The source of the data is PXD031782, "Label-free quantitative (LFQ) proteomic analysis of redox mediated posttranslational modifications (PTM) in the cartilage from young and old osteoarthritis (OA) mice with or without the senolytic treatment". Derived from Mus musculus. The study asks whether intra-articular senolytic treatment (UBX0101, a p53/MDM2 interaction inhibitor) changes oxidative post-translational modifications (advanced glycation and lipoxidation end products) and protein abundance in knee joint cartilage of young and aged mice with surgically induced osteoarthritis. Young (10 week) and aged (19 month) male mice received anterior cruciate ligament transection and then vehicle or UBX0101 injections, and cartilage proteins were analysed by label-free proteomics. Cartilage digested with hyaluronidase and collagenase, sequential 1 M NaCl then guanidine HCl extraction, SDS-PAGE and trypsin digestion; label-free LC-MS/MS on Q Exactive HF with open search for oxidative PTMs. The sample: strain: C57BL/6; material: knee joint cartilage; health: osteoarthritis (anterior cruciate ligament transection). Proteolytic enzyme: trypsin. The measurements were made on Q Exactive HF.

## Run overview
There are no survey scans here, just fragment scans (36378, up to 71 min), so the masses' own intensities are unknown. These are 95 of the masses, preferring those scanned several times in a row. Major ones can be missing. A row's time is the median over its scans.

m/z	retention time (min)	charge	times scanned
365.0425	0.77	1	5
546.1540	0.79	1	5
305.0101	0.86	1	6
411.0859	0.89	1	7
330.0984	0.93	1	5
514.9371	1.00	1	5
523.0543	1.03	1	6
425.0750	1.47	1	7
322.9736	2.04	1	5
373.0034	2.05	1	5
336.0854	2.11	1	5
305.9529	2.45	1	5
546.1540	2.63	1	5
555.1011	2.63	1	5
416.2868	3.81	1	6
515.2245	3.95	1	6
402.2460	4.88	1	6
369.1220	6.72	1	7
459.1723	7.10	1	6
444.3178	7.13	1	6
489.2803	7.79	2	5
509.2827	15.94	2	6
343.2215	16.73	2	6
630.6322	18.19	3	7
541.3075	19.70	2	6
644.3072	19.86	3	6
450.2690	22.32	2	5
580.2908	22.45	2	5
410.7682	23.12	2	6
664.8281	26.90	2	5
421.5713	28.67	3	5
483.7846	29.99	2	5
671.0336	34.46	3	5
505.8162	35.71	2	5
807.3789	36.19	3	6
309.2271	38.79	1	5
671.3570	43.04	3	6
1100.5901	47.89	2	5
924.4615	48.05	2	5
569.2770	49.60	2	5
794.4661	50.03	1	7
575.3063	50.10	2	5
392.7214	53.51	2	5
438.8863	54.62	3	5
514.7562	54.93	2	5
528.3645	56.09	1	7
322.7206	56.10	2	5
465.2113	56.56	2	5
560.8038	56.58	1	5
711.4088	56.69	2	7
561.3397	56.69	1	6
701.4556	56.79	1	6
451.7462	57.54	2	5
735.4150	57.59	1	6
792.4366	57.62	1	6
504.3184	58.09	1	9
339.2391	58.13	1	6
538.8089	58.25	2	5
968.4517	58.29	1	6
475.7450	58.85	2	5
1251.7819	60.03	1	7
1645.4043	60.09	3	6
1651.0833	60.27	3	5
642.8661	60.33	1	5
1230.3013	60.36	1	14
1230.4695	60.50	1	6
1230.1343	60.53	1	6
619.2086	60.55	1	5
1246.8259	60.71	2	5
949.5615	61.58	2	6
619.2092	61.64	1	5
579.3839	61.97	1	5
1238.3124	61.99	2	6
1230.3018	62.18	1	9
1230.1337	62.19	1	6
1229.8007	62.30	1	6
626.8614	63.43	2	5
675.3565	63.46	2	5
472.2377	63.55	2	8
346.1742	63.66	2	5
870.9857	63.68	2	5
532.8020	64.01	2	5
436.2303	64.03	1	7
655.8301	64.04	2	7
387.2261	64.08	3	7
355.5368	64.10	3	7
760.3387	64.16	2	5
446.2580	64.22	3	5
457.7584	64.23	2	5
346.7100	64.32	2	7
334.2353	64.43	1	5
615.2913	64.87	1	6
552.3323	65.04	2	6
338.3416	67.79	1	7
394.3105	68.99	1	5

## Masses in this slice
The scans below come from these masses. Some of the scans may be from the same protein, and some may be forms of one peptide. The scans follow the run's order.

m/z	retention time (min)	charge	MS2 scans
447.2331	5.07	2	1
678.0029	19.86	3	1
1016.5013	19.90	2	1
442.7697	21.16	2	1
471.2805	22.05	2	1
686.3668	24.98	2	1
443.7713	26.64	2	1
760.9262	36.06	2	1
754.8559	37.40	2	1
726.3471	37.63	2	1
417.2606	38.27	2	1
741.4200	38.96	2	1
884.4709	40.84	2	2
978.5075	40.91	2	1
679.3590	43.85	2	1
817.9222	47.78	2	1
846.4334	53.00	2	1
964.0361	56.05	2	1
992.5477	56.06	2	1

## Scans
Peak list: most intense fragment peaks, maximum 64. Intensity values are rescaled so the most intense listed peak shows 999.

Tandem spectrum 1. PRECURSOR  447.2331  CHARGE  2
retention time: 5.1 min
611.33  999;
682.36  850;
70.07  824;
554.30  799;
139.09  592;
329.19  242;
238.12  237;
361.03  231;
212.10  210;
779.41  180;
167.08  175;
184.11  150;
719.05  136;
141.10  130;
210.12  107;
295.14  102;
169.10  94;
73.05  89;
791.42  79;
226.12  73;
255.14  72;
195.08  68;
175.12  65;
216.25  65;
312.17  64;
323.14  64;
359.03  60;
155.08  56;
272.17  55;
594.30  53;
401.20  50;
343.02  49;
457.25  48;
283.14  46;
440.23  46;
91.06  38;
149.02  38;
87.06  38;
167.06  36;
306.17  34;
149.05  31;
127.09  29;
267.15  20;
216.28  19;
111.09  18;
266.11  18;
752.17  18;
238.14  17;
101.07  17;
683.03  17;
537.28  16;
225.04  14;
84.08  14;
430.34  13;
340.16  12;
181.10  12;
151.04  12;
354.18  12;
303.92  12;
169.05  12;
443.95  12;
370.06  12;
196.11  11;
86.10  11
Identified fragments: y(1) at 175.12 | y(2) at 272.17 | y(3) at 329.19 | y(4) at 457.25 | y(5) at 554.30 | y(6) at 611.33 | y(6)++ at 306.17 | y(7) at 682.36 | y(8) at 779.41 | b(2) at 212.10 | b(3) at 283.14 | b(4) at 340.16 | y(3)-NH3 at 312.17 | y(4)-NH3 at 440.23 | y(5)-NH3 at 537.28 | y(6)-NH3 at 594.30 | a(1) at 87.06 | a(2) at 184.11 | a(3) at 255.14 | GP-CO internal at 127.09 | PA-CO internal at 141.10 | GP internal at 155.08 | PA internal at 169.10 | PQ internal at 226.12 | AGPQ internal at 354.18 | imm. P at 70.07 | imm. Q at 101.07
Possible identities:
1. [Carbamidomethyl]-GPAGPQGPR | 85%
Protein: Collagen alpha-1(I) chain (Col1a1, P11087)

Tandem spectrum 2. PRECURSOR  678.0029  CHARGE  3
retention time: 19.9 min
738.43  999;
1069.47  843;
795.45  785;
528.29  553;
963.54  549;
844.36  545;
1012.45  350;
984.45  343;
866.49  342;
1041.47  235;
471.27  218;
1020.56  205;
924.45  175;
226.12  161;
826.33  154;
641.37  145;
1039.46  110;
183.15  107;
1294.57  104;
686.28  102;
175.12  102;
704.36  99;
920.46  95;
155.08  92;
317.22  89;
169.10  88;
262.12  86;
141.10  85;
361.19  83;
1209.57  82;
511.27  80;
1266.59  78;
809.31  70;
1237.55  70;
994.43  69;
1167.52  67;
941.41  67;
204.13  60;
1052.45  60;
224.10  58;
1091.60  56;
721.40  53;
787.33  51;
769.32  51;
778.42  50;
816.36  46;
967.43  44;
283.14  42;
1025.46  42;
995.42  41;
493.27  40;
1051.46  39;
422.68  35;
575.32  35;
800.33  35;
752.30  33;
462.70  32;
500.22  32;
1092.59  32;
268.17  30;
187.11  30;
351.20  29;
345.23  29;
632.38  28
Identified fragments: y(1) at 175.12 | y(5) at 471.27 | y(6) at 528.29 | y(7) at 641.37 | y(8) at 738.43 | y(9) at 795.45 | y(10) at 866.49 | y(11) at 963.54 | y(12) at 1020.56 | y(13) at 1091.60 | b(4) at 500.22 | b(6) at 686.28 | b(7) at 787.33 | b(8) at 844.36 | b(8)++ at 422.68 | b(9) at 941.41 | b(10) at 1012.45 | b(11) at 1069.47 | b(13) at 1237.55 | b(14) at 1294.57 | y(6)-NH3 at 511.27 | y(8)-NH3 at 721.40 | y(9)-NH3 at 778.42 | b(7)-H2O at 769.32 | b(9)-NH3++ at 462.70 | b(10)-H2O at 994.43 | b(10)-NH3 at 995.42 | b(11)-H2O at 1051.46 | b(11)-NH3 at 1052.45 | a(8) at 816.36 | a(10) at 984.45 | a(11) at 1041.47 | a(13) at 1209.57 | a(14) at 1266.59 | PA-CO internal at 141.10 | GP internal at 155.08 | PA internal at 169.10 | GPA internal at 226.12 | GPI internal at 268.17 | GPAG internal at 283.14 | PAGPIG internal at 493.27
Possible identities:
1. [Carbamidomethyl]-NGDRGETGPAGPAGPIGPAGAR | 65%
Protein: Collagen alpha-1(I) chain (Col1a1, P11087), if the peptide is right

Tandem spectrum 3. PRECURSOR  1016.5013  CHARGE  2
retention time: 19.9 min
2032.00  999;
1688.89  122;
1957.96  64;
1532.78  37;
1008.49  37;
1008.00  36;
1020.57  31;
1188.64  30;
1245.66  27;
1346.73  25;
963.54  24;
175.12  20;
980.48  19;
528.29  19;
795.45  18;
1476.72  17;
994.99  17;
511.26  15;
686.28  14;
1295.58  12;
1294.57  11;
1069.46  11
Identified fragments: y(1) at 175.12 | y(6) at 528.29 | y(9) at 795.45 | y(11) at 963.54 | y(12) at 1020.57 | y(14) at 1188.64 | y(15) at 1245.66 | y(16) at 1346.73 | y(18) at 1532.78 | y(19) at 1688.89 | b(6) at 686.28 | b(11) at 1069.46 | b(14) at 1294.57 | y(6)-NH3 at 511.26 | p-NH3++ at 1008.00 | p at 2032.00 | b(14) iso1 at 1295.58
Possible identities:
1. [Carbamidomethyl]-NGDRGETGPAGPAGPIGPAGAR | 70%
Protein: Collagen alpha-1(I) chain (Col1a1, P11087), if the peptide is right

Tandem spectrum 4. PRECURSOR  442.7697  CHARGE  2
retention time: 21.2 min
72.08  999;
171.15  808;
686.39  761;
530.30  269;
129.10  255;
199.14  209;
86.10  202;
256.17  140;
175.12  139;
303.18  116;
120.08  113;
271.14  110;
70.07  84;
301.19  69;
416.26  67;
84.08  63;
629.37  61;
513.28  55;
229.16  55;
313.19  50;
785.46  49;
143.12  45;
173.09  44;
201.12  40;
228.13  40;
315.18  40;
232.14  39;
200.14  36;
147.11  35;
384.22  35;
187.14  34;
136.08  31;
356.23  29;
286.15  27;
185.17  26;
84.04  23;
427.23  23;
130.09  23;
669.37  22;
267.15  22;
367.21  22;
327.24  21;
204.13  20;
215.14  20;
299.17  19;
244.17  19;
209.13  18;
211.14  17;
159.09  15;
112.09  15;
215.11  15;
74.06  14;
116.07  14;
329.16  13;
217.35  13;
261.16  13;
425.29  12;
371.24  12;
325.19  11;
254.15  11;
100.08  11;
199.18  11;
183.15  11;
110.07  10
Identified fragments: y(1) at 175.12 | y(2) at 232.14 | y(3) at 303.18 | y(4) at 416.26 | y(5) at 530.30 | y(6) at 629.37 | y(7) at 686.39 | y(8) at 785.46 | b(2) at 199.14 | b(3) at 256.17 | y(2)-NH3 at 215.11 | y(3)-NH3 at 286.15 | y(5)-NH3 at 513.28 | y(7)-NH3 at 669.37 | a(2) at 171.15 | NI-CO internal at 200.14 | NI internal at 228.13 | GVN internal at 271.14 | NIA internal at 299.17 | GVNI internal at 384.22 | imm. V at 72.08 | imm. L/I at 86.10 | imm. R-NH3 at 112.09
Possible identities:
1. VVGVNIAGR | 99%
Protein: Myosin-binding protein C, fast-type (Mybpc2, Q5XKE0)

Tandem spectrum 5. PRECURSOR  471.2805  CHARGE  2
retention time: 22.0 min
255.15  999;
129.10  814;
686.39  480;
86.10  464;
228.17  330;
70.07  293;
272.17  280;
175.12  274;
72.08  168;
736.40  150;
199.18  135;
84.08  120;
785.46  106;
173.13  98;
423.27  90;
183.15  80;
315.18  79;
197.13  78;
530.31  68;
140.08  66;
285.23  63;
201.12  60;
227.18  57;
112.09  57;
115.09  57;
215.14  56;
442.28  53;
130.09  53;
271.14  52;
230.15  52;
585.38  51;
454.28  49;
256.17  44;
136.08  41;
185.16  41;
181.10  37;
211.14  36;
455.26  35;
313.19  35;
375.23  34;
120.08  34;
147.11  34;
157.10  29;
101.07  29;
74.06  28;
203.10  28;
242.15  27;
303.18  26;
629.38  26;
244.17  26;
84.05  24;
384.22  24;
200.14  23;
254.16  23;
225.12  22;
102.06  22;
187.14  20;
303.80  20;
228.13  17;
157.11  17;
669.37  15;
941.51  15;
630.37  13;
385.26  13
Against scan 4, this peptide measures about 57.02 Da heavier. Shared peaks include scan 4's y(1), y(3), y(5), y(6), y(7) and y(8). Shifted by that mass: that scan's b(2) to 256.17, b(3) to 313.19.
Identified fragments: y(1) at 175.12 | y(3) at 303.18 | y(5) at 530.31 | y(6) at 629.38 | y(7) at 686.39 | y(8) at 785.46 | b(1) at 157.10 | b(2) at 256.17 | b(3) at 313.19 | y(1)-H2O at 157.11 | y(7)-NH3 at 669.37 | a(1) at 129.10 | a(2) at 228.17 | NI-CO internal at 200.14 | NI internal at 228.13 | IAG internal at 242.15 | GVN internal at 271.14 | GVNI internal at 384.22 | imm. V at 72.08 | imm. L/I at 86.10 | imm. R-NH3 at 112.09
Possible identities:
1. [Carbamidomethyl]-VVGVNIAGR | 80%
Protein: Myosin-binding protein C, fast-type (Mybpc2, Q5XKE0), if the peptide is right

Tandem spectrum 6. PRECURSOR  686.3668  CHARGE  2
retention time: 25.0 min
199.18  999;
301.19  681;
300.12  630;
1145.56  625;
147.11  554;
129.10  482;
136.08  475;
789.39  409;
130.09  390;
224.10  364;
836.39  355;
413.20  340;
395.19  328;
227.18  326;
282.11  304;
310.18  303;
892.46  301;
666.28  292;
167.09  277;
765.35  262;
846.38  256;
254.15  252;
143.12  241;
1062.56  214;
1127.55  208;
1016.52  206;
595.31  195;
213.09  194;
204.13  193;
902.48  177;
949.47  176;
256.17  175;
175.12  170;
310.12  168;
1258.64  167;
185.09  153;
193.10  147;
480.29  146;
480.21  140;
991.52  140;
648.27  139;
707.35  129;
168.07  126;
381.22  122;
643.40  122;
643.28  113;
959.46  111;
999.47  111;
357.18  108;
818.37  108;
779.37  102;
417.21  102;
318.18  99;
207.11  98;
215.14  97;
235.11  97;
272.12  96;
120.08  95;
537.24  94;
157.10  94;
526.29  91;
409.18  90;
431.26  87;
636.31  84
Identified fragments: y(1) at 147.11 | y(2) at 310.18 | y(3) at 381.22 | y(4) at 480.29 | y(5) at 595.31 | y(6) at 789.39 | y(6)++ at 395.19 | y(7) at 902.48 | y(8) at 1016.52 | y(9) at 1145.56 | y(10) at 1258.64 | b(2) at 227.18 | b(7) at 892.46 | b(8) at 991.52 | b(9) at 1062.56 | y(1)-H2O at 129.10 | y(1)-NH3 at 130.09 | y(9)-H2O at 1127.55 | a(2) at 199.18 | AY-CO internal at 207.11 | AY internal at 235.11 | H[Carbamidomethyl]D internal at 310.12 | IEN internal at 357.18 | H[Carbamidomethyl]DV internal at 409.18 | imm. Y at 136.08
Possible identities:
1. IIENLH[Carbamidomethyl]DVAYK | 90%
Protein: Cytochrome b-c1 complex subunit 2, mitochondrial (Uqcrc2, Q9DB77)

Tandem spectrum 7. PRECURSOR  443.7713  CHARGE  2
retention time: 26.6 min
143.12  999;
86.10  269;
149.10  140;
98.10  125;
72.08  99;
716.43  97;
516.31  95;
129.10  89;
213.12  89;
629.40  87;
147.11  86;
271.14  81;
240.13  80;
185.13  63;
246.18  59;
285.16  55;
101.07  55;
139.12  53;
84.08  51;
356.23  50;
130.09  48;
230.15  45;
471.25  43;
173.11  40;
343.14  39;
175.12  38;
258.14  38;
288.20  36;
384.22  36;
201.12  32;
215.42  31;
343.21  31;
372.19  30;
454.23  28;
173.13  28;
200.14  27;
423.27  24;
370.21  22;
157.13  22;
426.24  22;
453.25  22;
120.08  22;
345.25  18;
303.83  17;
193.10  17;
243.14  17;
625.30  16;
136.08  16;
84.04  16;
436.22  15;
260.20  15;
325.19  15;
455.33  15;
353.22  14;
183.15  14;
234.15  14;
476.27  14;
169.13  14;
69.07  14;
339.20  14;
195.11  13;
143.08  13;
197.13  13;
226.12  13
Identified fragments: y(1) at 147.11 | y(2) at 246.18 | y(3) at 345.25 | y(4)++ at 230.15 | y(5) at 516.31 | y(6) at 629.40 | y(7) at 716.43 | b(2) at 258.14 | y(1)-H2O at 129.10 | y(1)-NH3 at 130.09 | b(2)-H2O at 240.13 | b(3)-H2O at 353.22 | a(1) at 143.12 | SI-CO internal at 173.13 | SI internal at 201.12 | GNV internal at 271.14 | IGN internal at 285.16 | GNVV internal at 370.21 | SIGN internal at 372.19 | IGNV internal at 384.22 | imm. V at 72.08 | imm. K-NH3 at 84.08 | imm. L/I at 86.10
Possible identities:
1. [Carbamidomethyl]-ISIGNVVK | 90%
Protein: Talin-1 (Tln1, P26039)

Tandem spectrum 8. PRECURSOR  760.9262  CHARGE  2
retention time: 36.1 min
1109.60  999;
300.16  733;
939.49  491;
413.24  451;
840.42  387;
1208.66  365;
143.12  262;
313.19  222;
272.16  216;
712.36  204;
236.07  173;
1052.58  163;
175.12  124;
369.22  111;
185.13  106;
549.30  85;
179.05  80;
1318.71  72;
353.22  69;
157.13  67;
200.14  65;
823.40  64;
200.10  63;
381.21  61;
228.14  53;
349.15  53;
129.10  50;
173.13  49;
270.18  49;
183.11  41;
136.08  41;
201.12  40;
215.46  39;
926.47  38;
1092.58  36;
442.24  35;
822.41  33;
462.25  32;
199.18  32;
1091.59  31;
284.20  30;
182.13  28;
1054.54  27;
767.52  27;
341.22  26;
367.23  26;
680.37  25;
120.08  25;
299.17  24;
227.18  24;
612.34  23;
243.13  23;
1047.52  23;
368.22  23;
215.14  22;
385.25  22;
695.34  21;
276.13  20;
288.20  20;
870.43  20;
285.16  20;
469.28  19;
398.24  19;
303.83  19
Identified fragments: y(1) at 175.12 | y(2) at 288.20 | y(5) at 549.30 | y(6) at 712.36 | y(7) at 840.42 | y(8) at 939.49 | y(9) at 1052.58 | y(10) at 1109.60 | y(11) at 1208.66 | b(2) at 185.13 | b(3) at 313.19 | b(5) at 469.28 | y(6)-NH3 at 695.34 | y(7)-H2O at 822.41 | y(7)-NH3 at 823.40 | y(10)-H2O at 1091.59 | y(10)-NH3 at 1092.58 | y(12)-H2O at 1318.71 | a(2) at 157.13 | SI-CO internal at 173.13 | SI-H2O internal at 183.11 | AQ internal at 200.10 | QV-CO internal at 200.14 | SI internal at 201.12 | QV internal at 228.14 | VGL internal at 270.18 | QVG internal at 285.16 | AQV internal at 299.17 | LVQ internal at 341.22 | QVGL internal at 398.24 | imm. Y at 136.08
Possible identities:
1. LAQVGLVQYSSSIR | 99%
Protein: Matrilin-1 (Matn1, P51942)

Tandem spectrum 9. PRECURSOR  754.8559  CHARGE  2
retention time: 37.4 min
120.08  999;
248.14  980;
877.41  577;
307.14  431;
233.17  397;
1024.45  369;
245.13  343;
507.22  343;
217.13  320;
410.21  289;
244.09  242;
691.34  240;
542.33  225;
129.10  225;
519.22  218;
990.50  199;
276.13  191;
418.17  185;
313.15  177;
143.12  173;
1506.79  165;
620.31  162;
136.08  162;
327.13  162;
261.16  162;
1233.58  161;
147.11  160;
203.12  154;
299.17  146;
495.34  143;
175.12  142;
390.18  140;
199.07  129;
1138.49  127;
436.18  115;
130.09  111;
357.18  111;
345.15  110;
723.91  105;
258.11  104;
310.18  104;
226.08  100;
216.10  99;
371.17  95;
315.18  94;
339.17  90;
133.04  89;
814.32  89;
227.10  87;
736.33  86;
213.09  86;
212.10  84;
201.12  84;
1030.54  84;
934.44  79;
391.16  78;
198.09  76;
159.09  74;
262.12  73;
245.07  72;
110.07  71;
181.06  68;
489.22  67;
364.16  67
Identified fragments: y(1) at 147.11 | y(2) at 307.14 | y(3) at 436.18 | y(4) at 507.22 | y(5) at 620.31 | y(6) at 691.34 | y(8) at 877.41 | y(9) at 990.50 | y(11) at 1233.58 | b(2) at 276.13 | b(3) at 390.18 | b(4) at 519.22 | y(1)-H2O at 129.10 | y(1)-NH3 at 130.09 | y(3)-H2O at 418.17 | y(4)-H2O at 489.22 | a(2) at 248.14 | NE-CO internal at 216.10 | NE-H2O internal at 226.08 | NE internal at 244.09 | GEA internal at 258.11 | FN internal at 262.12 | NEL-H2O internal at 339.17 | NEL internal at 357.18 | FNE internal at 391.16 | imm. F at 120.08 | imm. C(cam) at 133.04
Possible identities:
1. [Carbamidomethyl]-AFNELGEALAEC[Carbamidomethyl]K | 70%
Protein: Myosin-binding protein C, fast-type (Mybpc2, Q5XKE0), if the peptide is right

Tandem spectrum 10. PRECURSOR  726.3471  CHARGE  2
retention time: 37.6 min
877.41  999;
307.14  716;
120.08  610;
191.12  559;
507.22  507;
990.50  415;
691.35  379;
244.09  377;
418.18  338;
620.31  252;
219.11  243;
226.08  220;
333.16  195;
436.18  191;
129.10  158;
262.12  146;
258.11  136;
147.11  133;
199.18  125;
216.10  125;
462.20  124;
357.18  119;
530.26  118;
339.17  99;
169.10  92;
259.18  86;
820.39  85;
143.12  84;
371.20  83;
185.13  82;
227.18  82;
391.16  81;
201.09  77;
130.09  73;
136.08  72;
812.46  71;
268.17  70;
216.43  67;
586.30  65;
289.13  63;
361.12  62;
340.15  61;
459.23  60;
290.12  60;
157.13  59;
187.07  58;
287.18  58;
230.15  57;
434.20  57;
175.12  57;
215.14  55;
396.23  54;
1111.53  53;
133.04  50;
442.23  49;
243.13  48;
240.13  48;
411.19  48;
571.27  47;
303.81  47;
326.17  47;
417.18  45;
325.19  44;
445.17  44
Identified fragments: y(1) at 147.11 | y(2) at 307.14 | y(3) at 436.18 | y(4) at 507.22 | y(5) at 620.31 | y(6) at 691.35 | y(7) at 820.39 | y(8) at 877.41 | y(9) at 990.50 | b(2) at 219.11 | b(3) at 333.16 | b(4) at 462.20 | y(1)-H2O at 129.10 | y(1)-NH3 at 130.09 | y(2)-H2O at 289.13 | y(2)-NH3 at 290.12 | y(3)-H2O at 418.18 | b(4)-NH3 at 445.17 | a(2) at 191.12 | a(4) at 434.20 | AL-CO internal at 157.13 | AL internal at 185.13 | GE internal at 187.07 | EA internal at 201.09 | EL-CO internal at 215.14 | NE-CO internal at 216.10 | NE-H2O internal at 226.08 | EL internal at 243.13 | NE internal at 244.09 | GEA internal at 258.11 | FN internal at 262.12 | NEL-H2O internal at 339.17 | NEL internal at 357.18 | AEC[Carbamidomethyl] internal at 361.12 | LGEA internal at 371.20 | FNE internal at 391.16 | imm. F at 120.08 | imm. C(cam) at 133.04
Possible identities:
1. AFNELGEALAEC[Carbamidomethyl]K | 99%
Protein: Myosin-binding protein C, fast-type (Mybpc2, Q5XKE0)

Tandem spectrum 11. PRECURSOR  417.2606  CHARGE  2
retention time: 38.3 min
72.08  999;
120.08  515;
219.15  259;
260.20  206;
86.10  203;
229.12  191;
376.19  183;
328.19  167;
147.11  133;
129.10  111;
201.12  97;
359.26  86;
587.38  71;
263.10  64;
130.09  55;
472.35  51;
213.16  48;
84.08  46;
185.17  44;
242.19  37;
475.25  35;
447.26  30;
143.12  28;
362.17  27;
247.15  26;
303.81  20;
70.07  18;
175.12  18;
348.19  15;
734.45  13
Identified fragments: y(1) at 147.11 | y(2) at 260.20 | y(3) at 359.26 | y(4) at 472.35 | y(5) at 587.38 | y(6) at 734.45 | b(2) at 247.15 | b(3) at 362.17 | b(4) at 475.25 | y(1)-H2O at 129.10 | y(1)-NH3 at 130.09 | y(2)-H2O at 242.19 | a(2) at 219.15 | a(4) at 447.26 | IV-CO internal at 185.17 | DI-CO internal at 201.12 | IV internal at 213.16 | DI internal at 229.12 | FD internal at 263.10 | DIV internal at 328.19 | FDI internal at 376.19 | imm. V at 72.08 | imm. K-NH3 at 84.08 | imm. L/I at 86.10 | imm. F at 120.08
Possible identities:
1. VFDIVLK | 99%
Protein: Pyrin and HIN domain-containing protein 1-like (Ifi214, Q504N7) (or a close relative)

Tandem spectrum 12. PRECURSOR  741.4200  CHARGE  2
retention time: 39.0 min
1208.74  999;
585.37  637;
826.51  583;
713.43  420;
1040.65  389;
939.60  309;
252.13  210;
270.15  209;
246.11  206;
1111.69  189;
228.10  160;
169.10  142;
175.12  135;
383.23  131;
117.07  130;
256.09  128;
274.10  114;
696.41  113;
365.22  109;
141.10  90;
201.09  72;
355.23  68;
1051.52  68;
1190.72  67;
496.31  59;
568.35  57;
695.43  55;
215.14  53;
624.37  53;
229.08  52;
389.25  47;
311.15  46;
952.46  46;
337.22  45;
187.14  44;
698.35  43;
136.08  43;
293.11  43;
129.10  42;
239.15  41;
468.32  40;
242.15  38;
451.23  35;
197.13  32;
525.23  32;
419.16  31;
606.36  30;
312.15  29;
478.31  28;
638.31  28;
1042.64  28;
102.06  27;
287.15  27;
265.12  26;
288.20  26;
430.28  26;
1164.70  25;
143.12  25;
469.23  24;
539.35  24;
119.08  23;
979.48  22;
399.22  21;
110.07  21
Identified fragments: y(1) at 175.12 | y(2) at 288.20 | y(3) at 389.25 | y(5) at 585.37 | y(6) at 713.43 | y(7) at 826.51 | y(8) at 939.60 | y(9) at 1040.65 | y(10) at 1111.69 | y(11) at 1208.74 | b(2) at 274.10 | y(5)-NH3 at 568.35 | y(6)-NH3 at 696.41 | y(11)-H2O at 1190.72 | b(2)-H2O at 256.09 | b(5)-H2O at 525.23 | b(6)-H2O at 638.31 | a(1) at 117.07 | a(2) at 246.11 | PA-CO internal at 141.10 | PA internal at 169.10 | TL-CO internal at 187.14 | PV internal at 197.13 | TL internal at 215.14 | LQ internal at 242.15 | PAT-H2O internal at 252.13 | PAT internal at 270.15 | LLQ internal at 355.23 | PATL internal at 383.23 | PATLL internal at 496.31 | PATLLQ internal at 624.37 | imm. E at 102.06
Possible identities:
1. [Carbamidomethyl]-SEPATLLQPVTIR | 70%
Protein: Myosin-binding protein C, fast-type (Mybpc2, Q5XKE0), if the peptide is right

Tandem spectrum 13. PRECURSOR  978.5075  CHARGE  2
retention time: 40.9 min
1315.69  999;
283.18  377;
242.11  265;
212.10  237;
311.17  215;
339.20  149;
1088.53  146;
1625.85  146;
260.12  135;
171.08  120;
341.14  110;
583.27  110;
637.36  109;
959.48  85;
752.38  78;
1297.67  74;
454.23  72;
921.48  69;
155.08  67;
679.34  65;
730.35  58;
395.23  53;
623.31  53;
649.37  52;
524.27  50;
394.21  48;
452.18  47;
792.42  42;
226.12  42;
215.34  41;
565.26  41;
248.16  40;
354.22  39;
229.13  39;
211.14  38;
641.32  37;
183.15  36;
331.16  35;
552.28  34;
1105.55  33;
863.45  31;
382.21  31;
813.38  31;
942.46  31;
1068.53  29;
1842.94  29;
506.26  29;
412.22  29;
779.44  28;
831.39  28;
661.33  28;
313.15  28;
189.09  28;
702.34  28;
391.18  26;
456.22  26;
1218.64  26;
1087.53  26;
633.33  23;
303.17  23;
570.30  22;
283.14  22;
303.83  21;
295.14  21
Identified fragments: y(2) at 248.16 | y(3) at 395.23 | y(4) at 524.27 | y(5) at 637.36 | y(6) at 752.38 | y(9) at 1105.55 | y(10) at 1218.64 | y(11) at 1315.69 | y(15) at 1625.85 | b(2) at 189.09 | b(3) at 260.12 | b(4) at 331.16 | b(8) at 641.32 | y(8)-H2O at 959.48 | y(9)-NH3 at 1088.53 | y(11)-H2O at 1297.67 | b(2)-H2O at 171.08 | b(3)-H2O at 242.11 | b(4)-H2O at 313.15 | b(8)-H2O at 623.31 | a(4) at 303.17 | PG internal at 155.08 | PL-CO internal at 183.15 | PL internal at 211.14 | PGG internal at 212.10 | QP internal at 226.12 | APGG internal at 283.14 | PGGV internal at 311.17 | PLQ internal at 339.20 | PQD internal at 341.14 | PQDL internal at 454.23 | PQDLE internal at 583.27 | PLQPQD internal at 679.34 | PQDLEF internal at 730.35
Possible identities:
1. TSAAPGGVPLQPQDLEFTK | 99%
Protein: Cytochrome b-c1 complex subunit 2, mitochondrial (Uqcrc2, Q9DB77)

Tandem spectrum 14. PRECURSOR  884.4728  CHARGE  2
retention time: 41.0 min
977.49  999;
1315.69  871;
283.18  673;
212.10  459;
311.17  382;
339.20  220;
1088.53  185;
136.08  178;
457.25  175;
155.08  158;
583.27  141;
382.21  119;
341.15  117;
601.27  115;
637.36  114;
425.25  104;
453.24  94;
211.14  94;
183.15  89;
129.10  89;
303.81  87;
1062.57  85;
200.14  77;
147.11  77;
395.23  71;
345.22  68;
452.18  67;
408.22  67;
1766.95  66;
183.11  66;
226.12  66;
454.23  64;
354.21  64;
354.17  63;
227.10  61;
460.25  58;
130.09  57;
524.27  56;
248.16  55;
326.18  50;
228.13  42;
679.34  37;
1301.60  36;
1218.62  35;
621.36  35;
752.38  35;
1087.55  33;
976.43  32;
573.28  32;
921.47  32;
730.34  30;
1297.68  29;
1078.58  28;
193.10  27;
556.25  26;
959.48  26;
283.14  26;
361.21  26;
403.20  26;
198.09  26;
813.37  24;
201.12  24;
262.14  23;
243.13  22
Compared with scan 13, this peptide measures about 188.07 Da lighter. Shared peaks include scan 13's y(2), y(3), y(4), y(5), y(6), y(10) and y(11). Shifted by that mass: scan 13's b(8) to 453.24 (b(6) here).
Identified fragments: y(1) at 147.11 | y(2) at 248.16 | y(3) at 395.23 | y(4) at 524.27 | y(5) at 637.36 | y(6) at 752.38 | y(8) at 977.49 | y(10) at 1218.62 | y(11) at 1315.69 | b(5) at 354.17 | b(6) at 453.24 | y(1)-H2O at 129.10 | y(1)-NH3 at 130.09 | y(8)-H2O at 959.48 | y(9)-H2O at 1087.55 | y(9)-NH3 at 1088.53 | y(11)-H2O at 1297.68 | a(6) at 425.25 | PGG internal at 212.10 | APG internal at 226.12 | APGG internal at 283.14 | PGGV internal at 311.17 | PLQ internal at 339.20 | PQD internal at 341.15 | PGGVP internal at 408.22 | PQDL internal at 454.23 | PQDLE internal at 583.27 | PLQPQD internal at 679.34 | PQDLEF internal at 730.34
Possible identities:
1. AAPGGVPLQPQDLEFTK | 90%
Protein: Cytochrome b-c1 complex subunit 2, mitochondrial (Uqcrc2, Q9DB77)

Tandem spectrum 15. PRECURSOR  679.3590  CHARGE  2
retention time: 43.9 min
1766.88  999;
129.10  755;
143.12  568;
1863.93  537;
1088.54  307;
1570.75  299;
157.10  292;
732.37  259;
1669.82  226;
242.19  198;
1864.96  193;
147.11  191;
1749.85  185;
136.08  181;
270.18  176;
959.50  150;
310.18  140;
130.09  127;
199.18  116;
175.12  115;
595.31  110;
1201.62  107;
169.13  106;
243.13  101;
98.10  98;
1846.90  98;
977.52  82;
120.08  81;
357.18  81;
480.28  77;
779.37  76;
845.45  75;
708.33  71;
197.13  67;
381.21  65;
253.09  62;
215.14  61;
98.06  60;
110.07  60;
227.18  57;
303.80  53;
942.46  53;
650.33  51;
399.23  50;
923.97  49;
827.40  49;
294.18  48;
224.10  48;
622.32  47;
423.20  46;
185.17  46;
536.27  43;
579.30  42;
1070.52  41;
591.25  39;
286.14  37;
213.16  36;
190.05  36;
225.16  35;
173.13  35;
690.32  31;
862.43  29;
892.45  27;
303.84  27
Against scan 6, the neutral mass is about 14.02 Da lighter. Shared peaks include scan 6's y(1), y(2), y(3), y(4) and y(5).
Identified fragments: y(1) at 147.11 | y(2) at 310.18 | y(3) at 381.21 | y(4) at 480.28 | y(5) at 595.31 | y(6) at 732.37 | y(7) at 845.45 | y(8) at 959.50 | y(9) at 1088.54 | y(10) at 1201.62 | b(1) at 157.10 | b(2) at 270.18 | b(3) at 399.23 | y(1)-NH3 at 130.09 | y(9)-H2O at 1070.52 | a(1) at 129.10 | a(2) at 242.19 | IE-CO internal at 215.14 | IE internal at 243.13 | HD internal at 253.09 | DVA internal at 286.14 | IEN internal at 357.18 | HDVA internal at 423.20 | imm. H at 110.07 | imm. Y at 136.08
Possible identities:
1. [Carbamyl]-IIENLHDVAYK | 90%
Protein: Cytochrome b-c1 complex subunit 2, mitochondrial (Uqcrc2, Q9DB77)

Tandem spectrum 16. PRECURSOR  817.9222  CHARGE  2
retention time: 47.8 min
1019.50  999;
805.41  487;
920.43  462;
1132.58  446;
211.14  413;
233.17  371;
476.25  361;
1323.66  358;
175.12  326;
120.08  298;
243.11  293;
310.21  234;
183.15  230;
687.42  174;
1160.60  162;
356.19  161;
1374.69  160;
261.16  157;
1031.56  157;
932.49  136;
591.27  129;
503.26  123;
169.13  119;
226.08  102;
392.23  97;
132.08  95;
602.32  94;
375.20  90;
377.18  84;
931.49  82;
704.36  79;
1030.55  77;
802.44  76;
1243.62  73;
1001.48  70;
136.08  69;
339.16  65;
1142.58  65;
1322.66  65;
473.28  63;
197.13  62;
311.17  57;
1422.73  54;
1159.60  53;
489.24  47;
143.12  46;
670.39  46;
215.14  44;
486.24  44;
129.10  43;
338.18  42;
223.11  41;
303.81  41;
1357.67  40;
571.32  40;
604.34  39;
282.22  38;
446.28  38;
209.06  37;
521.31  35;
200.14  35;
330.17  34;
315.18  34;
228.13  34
Identified fragments: y(1) at 175.12 | y(3) at 377.18 | y(4) at 476.25 | y(5) at 591.27 | y(6) at 704.36 | y(7) at 805.41 | y(8) at 920.43 | y(9) at 1019.50 | y(10) at 1132.58 | y(12) at 1374.69 | b(2) at 261.16 | b(3) at 375.20 | b(4) at 503.26 | b(8) at 931.49 | b(10) at 1159.60 | y(9)-H2O at 1001.48 | y(11)-NH3 at 1243.62 | b(10)-NH3 at 1142.58 | a(2) at 233.17 | TL-H2O internal at 197.13 | IN-CO internal at 200.14 | TL internal at 215.14 | IN internal at 228.13 | NQ internal at 243.11 | DTL internal at 330.17 | INQ internal at 356.19 | imm. F at 120.08
Possible identities:
1. FINQIVDTLDVSDR | 99%
Protein: Matrilin-1 (Matn1, P51942)

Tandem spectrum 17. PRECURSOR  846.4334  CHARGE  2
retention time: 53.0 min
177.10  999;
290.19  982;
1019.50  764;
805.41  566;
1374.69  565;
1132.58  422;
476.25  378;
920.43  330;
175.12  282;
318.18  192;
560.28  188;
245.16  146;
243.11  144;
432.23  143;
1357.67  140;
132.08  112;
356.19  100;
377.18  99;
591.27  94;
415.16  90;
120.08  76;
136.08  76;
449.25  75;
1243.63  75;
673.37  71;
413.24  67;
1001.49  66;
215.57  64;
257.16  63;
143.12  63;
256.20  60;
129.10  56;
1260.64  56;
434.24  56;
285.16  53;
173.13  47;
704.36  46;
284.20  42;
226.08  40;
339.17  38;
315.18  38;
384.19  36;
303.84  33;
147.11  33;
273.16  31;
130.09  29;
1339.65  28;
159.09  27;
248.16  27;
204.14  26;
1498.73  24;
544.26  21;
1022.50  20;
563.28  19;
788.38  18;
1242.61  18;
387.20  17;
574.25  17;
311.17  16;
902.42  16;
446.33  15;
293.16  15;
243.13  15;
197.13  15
Compared with scan 16, the neutral mass is about 57.02 Da heavier. The peaks in common include that scan's y(4), y(5), y(6), y(7), y(8), y(9), y(10) and y(12). Shifted by that mass: scan 16's b(2) to 318.18, b(3) to 432.23, b(4) to 560.28.
Identified fragments: y(1) at 175.12 | y(3) at 377.18 | y(4) at 476.25 | y(5) at 591.27 | y(6) at 704.36 | y(7) at 805.41 | y(8) at 920.43 | y(9) at 1019.50 | y(10) at 1132.58 | y(11) at 1260.64 | y(12) at 1374.69 | b(2) at 318.18 | b(3) at 432.23 | b(4) at 560.28 | b(5) at 673.37 | y(5)-NH3 at 574.25 | y(7)-NH3 at 788.38 | y(8)-H2O at 902.42 | y(9)-H2O at 1001.49 | y(12)-NH3 at 1357.67 | a(1) at 177.10 | a(2) at 290.19 | NQ internal at 243.11 | INQ internal at 356.19 | imm. F at 120.08
Possible identities:
1. [Carbamidomethyl]-FINQIVDTLDVSDR | 70%
Protein: Matrilin-1 (Matn1, P51942), if the peptide is right

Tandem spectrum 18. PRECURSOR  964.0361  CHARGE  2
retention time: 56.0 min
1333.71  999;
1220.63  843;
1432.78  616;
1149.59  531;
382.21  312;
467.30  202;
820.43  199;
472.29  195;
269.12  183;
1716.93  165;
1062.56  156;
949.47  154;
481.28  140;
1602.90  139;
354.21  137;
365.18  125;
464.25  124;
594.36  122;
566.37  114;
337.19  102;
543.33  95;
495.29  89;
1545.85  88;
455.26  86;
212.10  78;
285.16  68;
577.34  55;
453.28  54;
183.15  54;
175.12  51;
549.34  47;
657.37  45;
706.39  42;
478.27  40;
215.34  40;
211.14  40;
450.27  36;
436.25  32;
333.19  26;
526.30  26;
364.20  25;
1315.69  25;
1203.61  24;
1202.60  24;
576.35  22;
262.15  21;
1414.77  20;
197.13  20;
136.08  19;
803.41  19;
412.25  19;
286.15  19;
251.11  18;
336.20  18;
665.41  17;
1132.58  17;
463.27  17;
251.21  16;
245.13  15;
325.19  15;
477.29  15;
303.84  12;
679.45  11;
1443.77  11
Identified fragments: y(1) at 175.12 | y(2) at 262.15 | y(4) at 472.29 | y(5) at 543.33 | y(6) at 706.39 | y(7) at 820.43 | y(8) at 949.47 | y(9) at 1062.56 | y(10) at 1149.59 | y(11) at 1220.63 | y(12) at 1333.71 | y(13) at 1432.78 | y(14) at 1545.85 | y(15) at 1602.90 | y(16) at 1716.93 | b(2) at 211.14 | b(3) at 325.19 | b(4) at 382.21 | b(5) at 495.29 | b(6) at 594.36 | y(2)-NH3 at 245.13 | y(4)-NH3 at 455.26 | y(5)-NH3 at 526.30 | y(7)-NH3 at 803.41 | y(11)-NH3 at 1203.61 | y(12)-H2O at 1315.69 | y(13)-H2O at 1414.77 | b(4)-H2O at 364.20 | b(4)-NH3 at 365.18 | b(5)-H2O at 477.29 | b(5)-NH3 at 478.27 | b(6)-H2O at 576.35 | b(6)-NH3 at 577.34 | a(2) at 183.15 | a(4) at 354.21 | a(5) at 467.30 | a(6) at 566.37 | PN internal at 212.10 | PNG internal at 269.12 | NGL internal at 285.16 | PNGLV internal at 481.28 | imm. Y at 136.08
Possible identities:
1. LPNGLVIASLENYAPLSR | 99%
Protein: Cytochrome b-c1 complex subunit 2, mitochondrial (Uqcrc2, Q9DB77)

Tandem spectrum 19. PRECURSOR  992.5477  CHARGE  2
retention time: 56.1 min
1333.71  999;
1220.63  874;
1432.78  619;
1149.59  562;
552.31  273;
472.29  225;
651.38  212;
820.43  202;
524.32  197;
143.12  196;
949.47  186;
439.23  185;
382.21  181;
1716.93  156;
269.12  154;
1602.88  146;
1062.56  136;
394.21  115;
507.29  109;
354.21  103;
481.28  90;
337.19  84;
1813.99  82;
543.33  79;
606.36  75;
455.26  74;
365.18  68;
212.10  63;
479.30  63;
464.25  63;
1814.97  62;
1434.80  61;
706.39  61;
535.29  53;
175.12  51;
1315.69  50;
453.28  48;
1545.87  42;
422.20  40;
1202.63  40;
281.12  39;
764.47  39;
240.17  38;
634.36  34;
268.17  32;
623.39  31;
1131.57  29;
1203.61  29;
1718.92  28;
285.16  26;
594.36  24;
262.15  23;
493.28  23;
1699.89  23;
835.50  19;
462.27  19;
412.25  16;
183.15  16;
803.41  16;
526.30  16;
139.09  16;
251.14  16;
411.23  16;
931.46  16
Compared with scan 18, this peptide measures about 57.02 Da heavier. Shared peaks include scan 18's y(9), y(10), y(11), y(12), y(13), y(14), y(15) and y(16). Shifted by that mass: that scan's b(2) to 268.17, b(3) to 382.21, b(4) to 439.23, b(5) to 552.31, b(6) to 651.38.
Identified fragments: y(1) at 175.12 | y(2) at 262.15 | y(4) at 472.29 | y(5) at 543.33 | y(6) at 706.39 | y(7) at 820.43 | y(8) at 949.47 | y(9) at 1062.56 | y(10) at 1149.59 | y(11) at 1220.63 | y(12) at 1333.71 | y(13) at 1432.78 | y(14) at 1545.87 | y(15) at 1602.88 | y(16) at 1716.93 | y(17) at 1813.99 | b(2) at 268.17 | b(3) at 382.21 | b(4) at 439.23 | b(5) at 552.31 | b(6) at 651.38 | b(7) at 764.47 | b(8) at 835.50 | y(4)-NH3 at 455.26 | y(5)-NH3 at 526.30 | y(7)-NH3 at 803.41 | y(8)-H2O at 931.46 | y(16)-NH3 at 1699.89 | b(3)-NH3 at 365.18 | b(4)-NH3 at 422.20 | b(5)-NH3 at 535.29 | b(6)-NH3 at 634.36 | a(1) at 143.12 | a(2) at 240.17 | a(3) at 354.21 | a(4) at 411.23 | a(5) at 524.32 | a(6) at 623.39 | PN internal at 212.10 | PNG internal at 269.12 | NGL internal at 285.16 | PNGLV internal at 481.28 | PNGLVI internal at 594.36
Possible identities:
1. [Carbamidomethyl]-LPNGLVIASLENYAPLSR | 50%
Protein: Cytochrome b-c1 complex subunit 2, mitochondrial (Uqcrc2, Q9DB77), if the peptide is right

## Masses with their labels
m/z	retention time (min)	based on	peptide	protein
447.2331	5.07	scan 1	[Carbamidomethyl]-GPAGPQGPR	Col1a1
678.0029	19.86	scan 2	[Carbamidomethyl]-NGDRGETGPAGPAGPIGPAGAR (uncertain)	Col1a1, if the peptide is right
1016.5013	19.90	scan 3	[Carbamidomethyl]-NGDRGETGPAGPAGPIGPAGAR (uncertain)	Col1a1, if the peptide is right
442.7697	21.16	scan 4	VVGVNIAGR	Mybpc2
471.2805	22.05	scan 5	[Carbamidomethyl]-VVGVNIAGR (uncertain)	Mybpc2, if the peptide is right
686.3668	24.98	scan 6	IIENLH[Carbamidomethyl]DVAYK	Uqcrc2
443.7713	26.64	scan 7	[Carbamidomethyl]-ISIGNVVK	Tln1
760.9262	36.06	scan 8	LAQVGLVQYSSSIR	Matn1
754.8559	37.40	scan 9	[Carbamidomethyl]-AFNELGEALAEC[Carbamidomethyl]K (uncertain)	Mybpc2, if the peptide is right
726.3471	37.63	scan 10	AFNELGEALAEC[Carbamidomethyl]K	Mybpc2
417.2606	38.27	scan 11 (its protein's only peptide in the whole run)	VFDIVLK	Ifi214 (or a close relative) (rests on one peptide)
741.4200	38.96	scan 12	[Carbamidomethyl]-SEPATLLQPVTIR (uncertain)	Mybpc2, if the peptide is right
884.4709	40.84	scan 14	AAPGGVPLQPQDLEFTK	Uqcrc2
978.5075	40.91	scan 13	TSAAPGGVPLQPQDLEFTK	Uqcrc2
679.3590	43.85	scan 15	[Carbamyl]-IIENLHDVAYK	Uqcrc2
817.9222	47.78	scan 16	FINQIVDTLDVSDR	Matn1
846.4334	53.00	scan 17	[Carbamidomethyl]-FINQIVDTLDVSDR (uncertain)	Matn1, if the peptide is right
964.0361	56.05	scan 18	LPNGLVIASLENYAPLSR	Uqcrc2
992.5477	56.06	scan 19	[Carbamidomethyl]-LPNGLVIASLENYAPLSR (uncertain)	Uqcrc2, if the peptide is right

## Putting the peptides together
- Scans 4 and 10: 2 peptides of Myosin-binding protein C, fast-type (Mybpc2, Q5XKE0). These scans cover residues 806-814 and 1117-1129 of its 1136 residues. Scans 5, 9 and 12 may belong here too.
- Scans 6, 13, 14, 15 and 18: 4 peptides of Cytochrome b-c1 complex subunit 2, mitochondrial (Uqcrc2, Q9DB77). These scans cover residues 24-60 and 173-183 of its 453 residues. Scan 19 may belong here too.
- Scans 8 and 16: 2 peptides of Matrilin-1 (Matn1, P51942). These scans cover residues 301-328 of its 500 residues. Scan 17 may belong here too.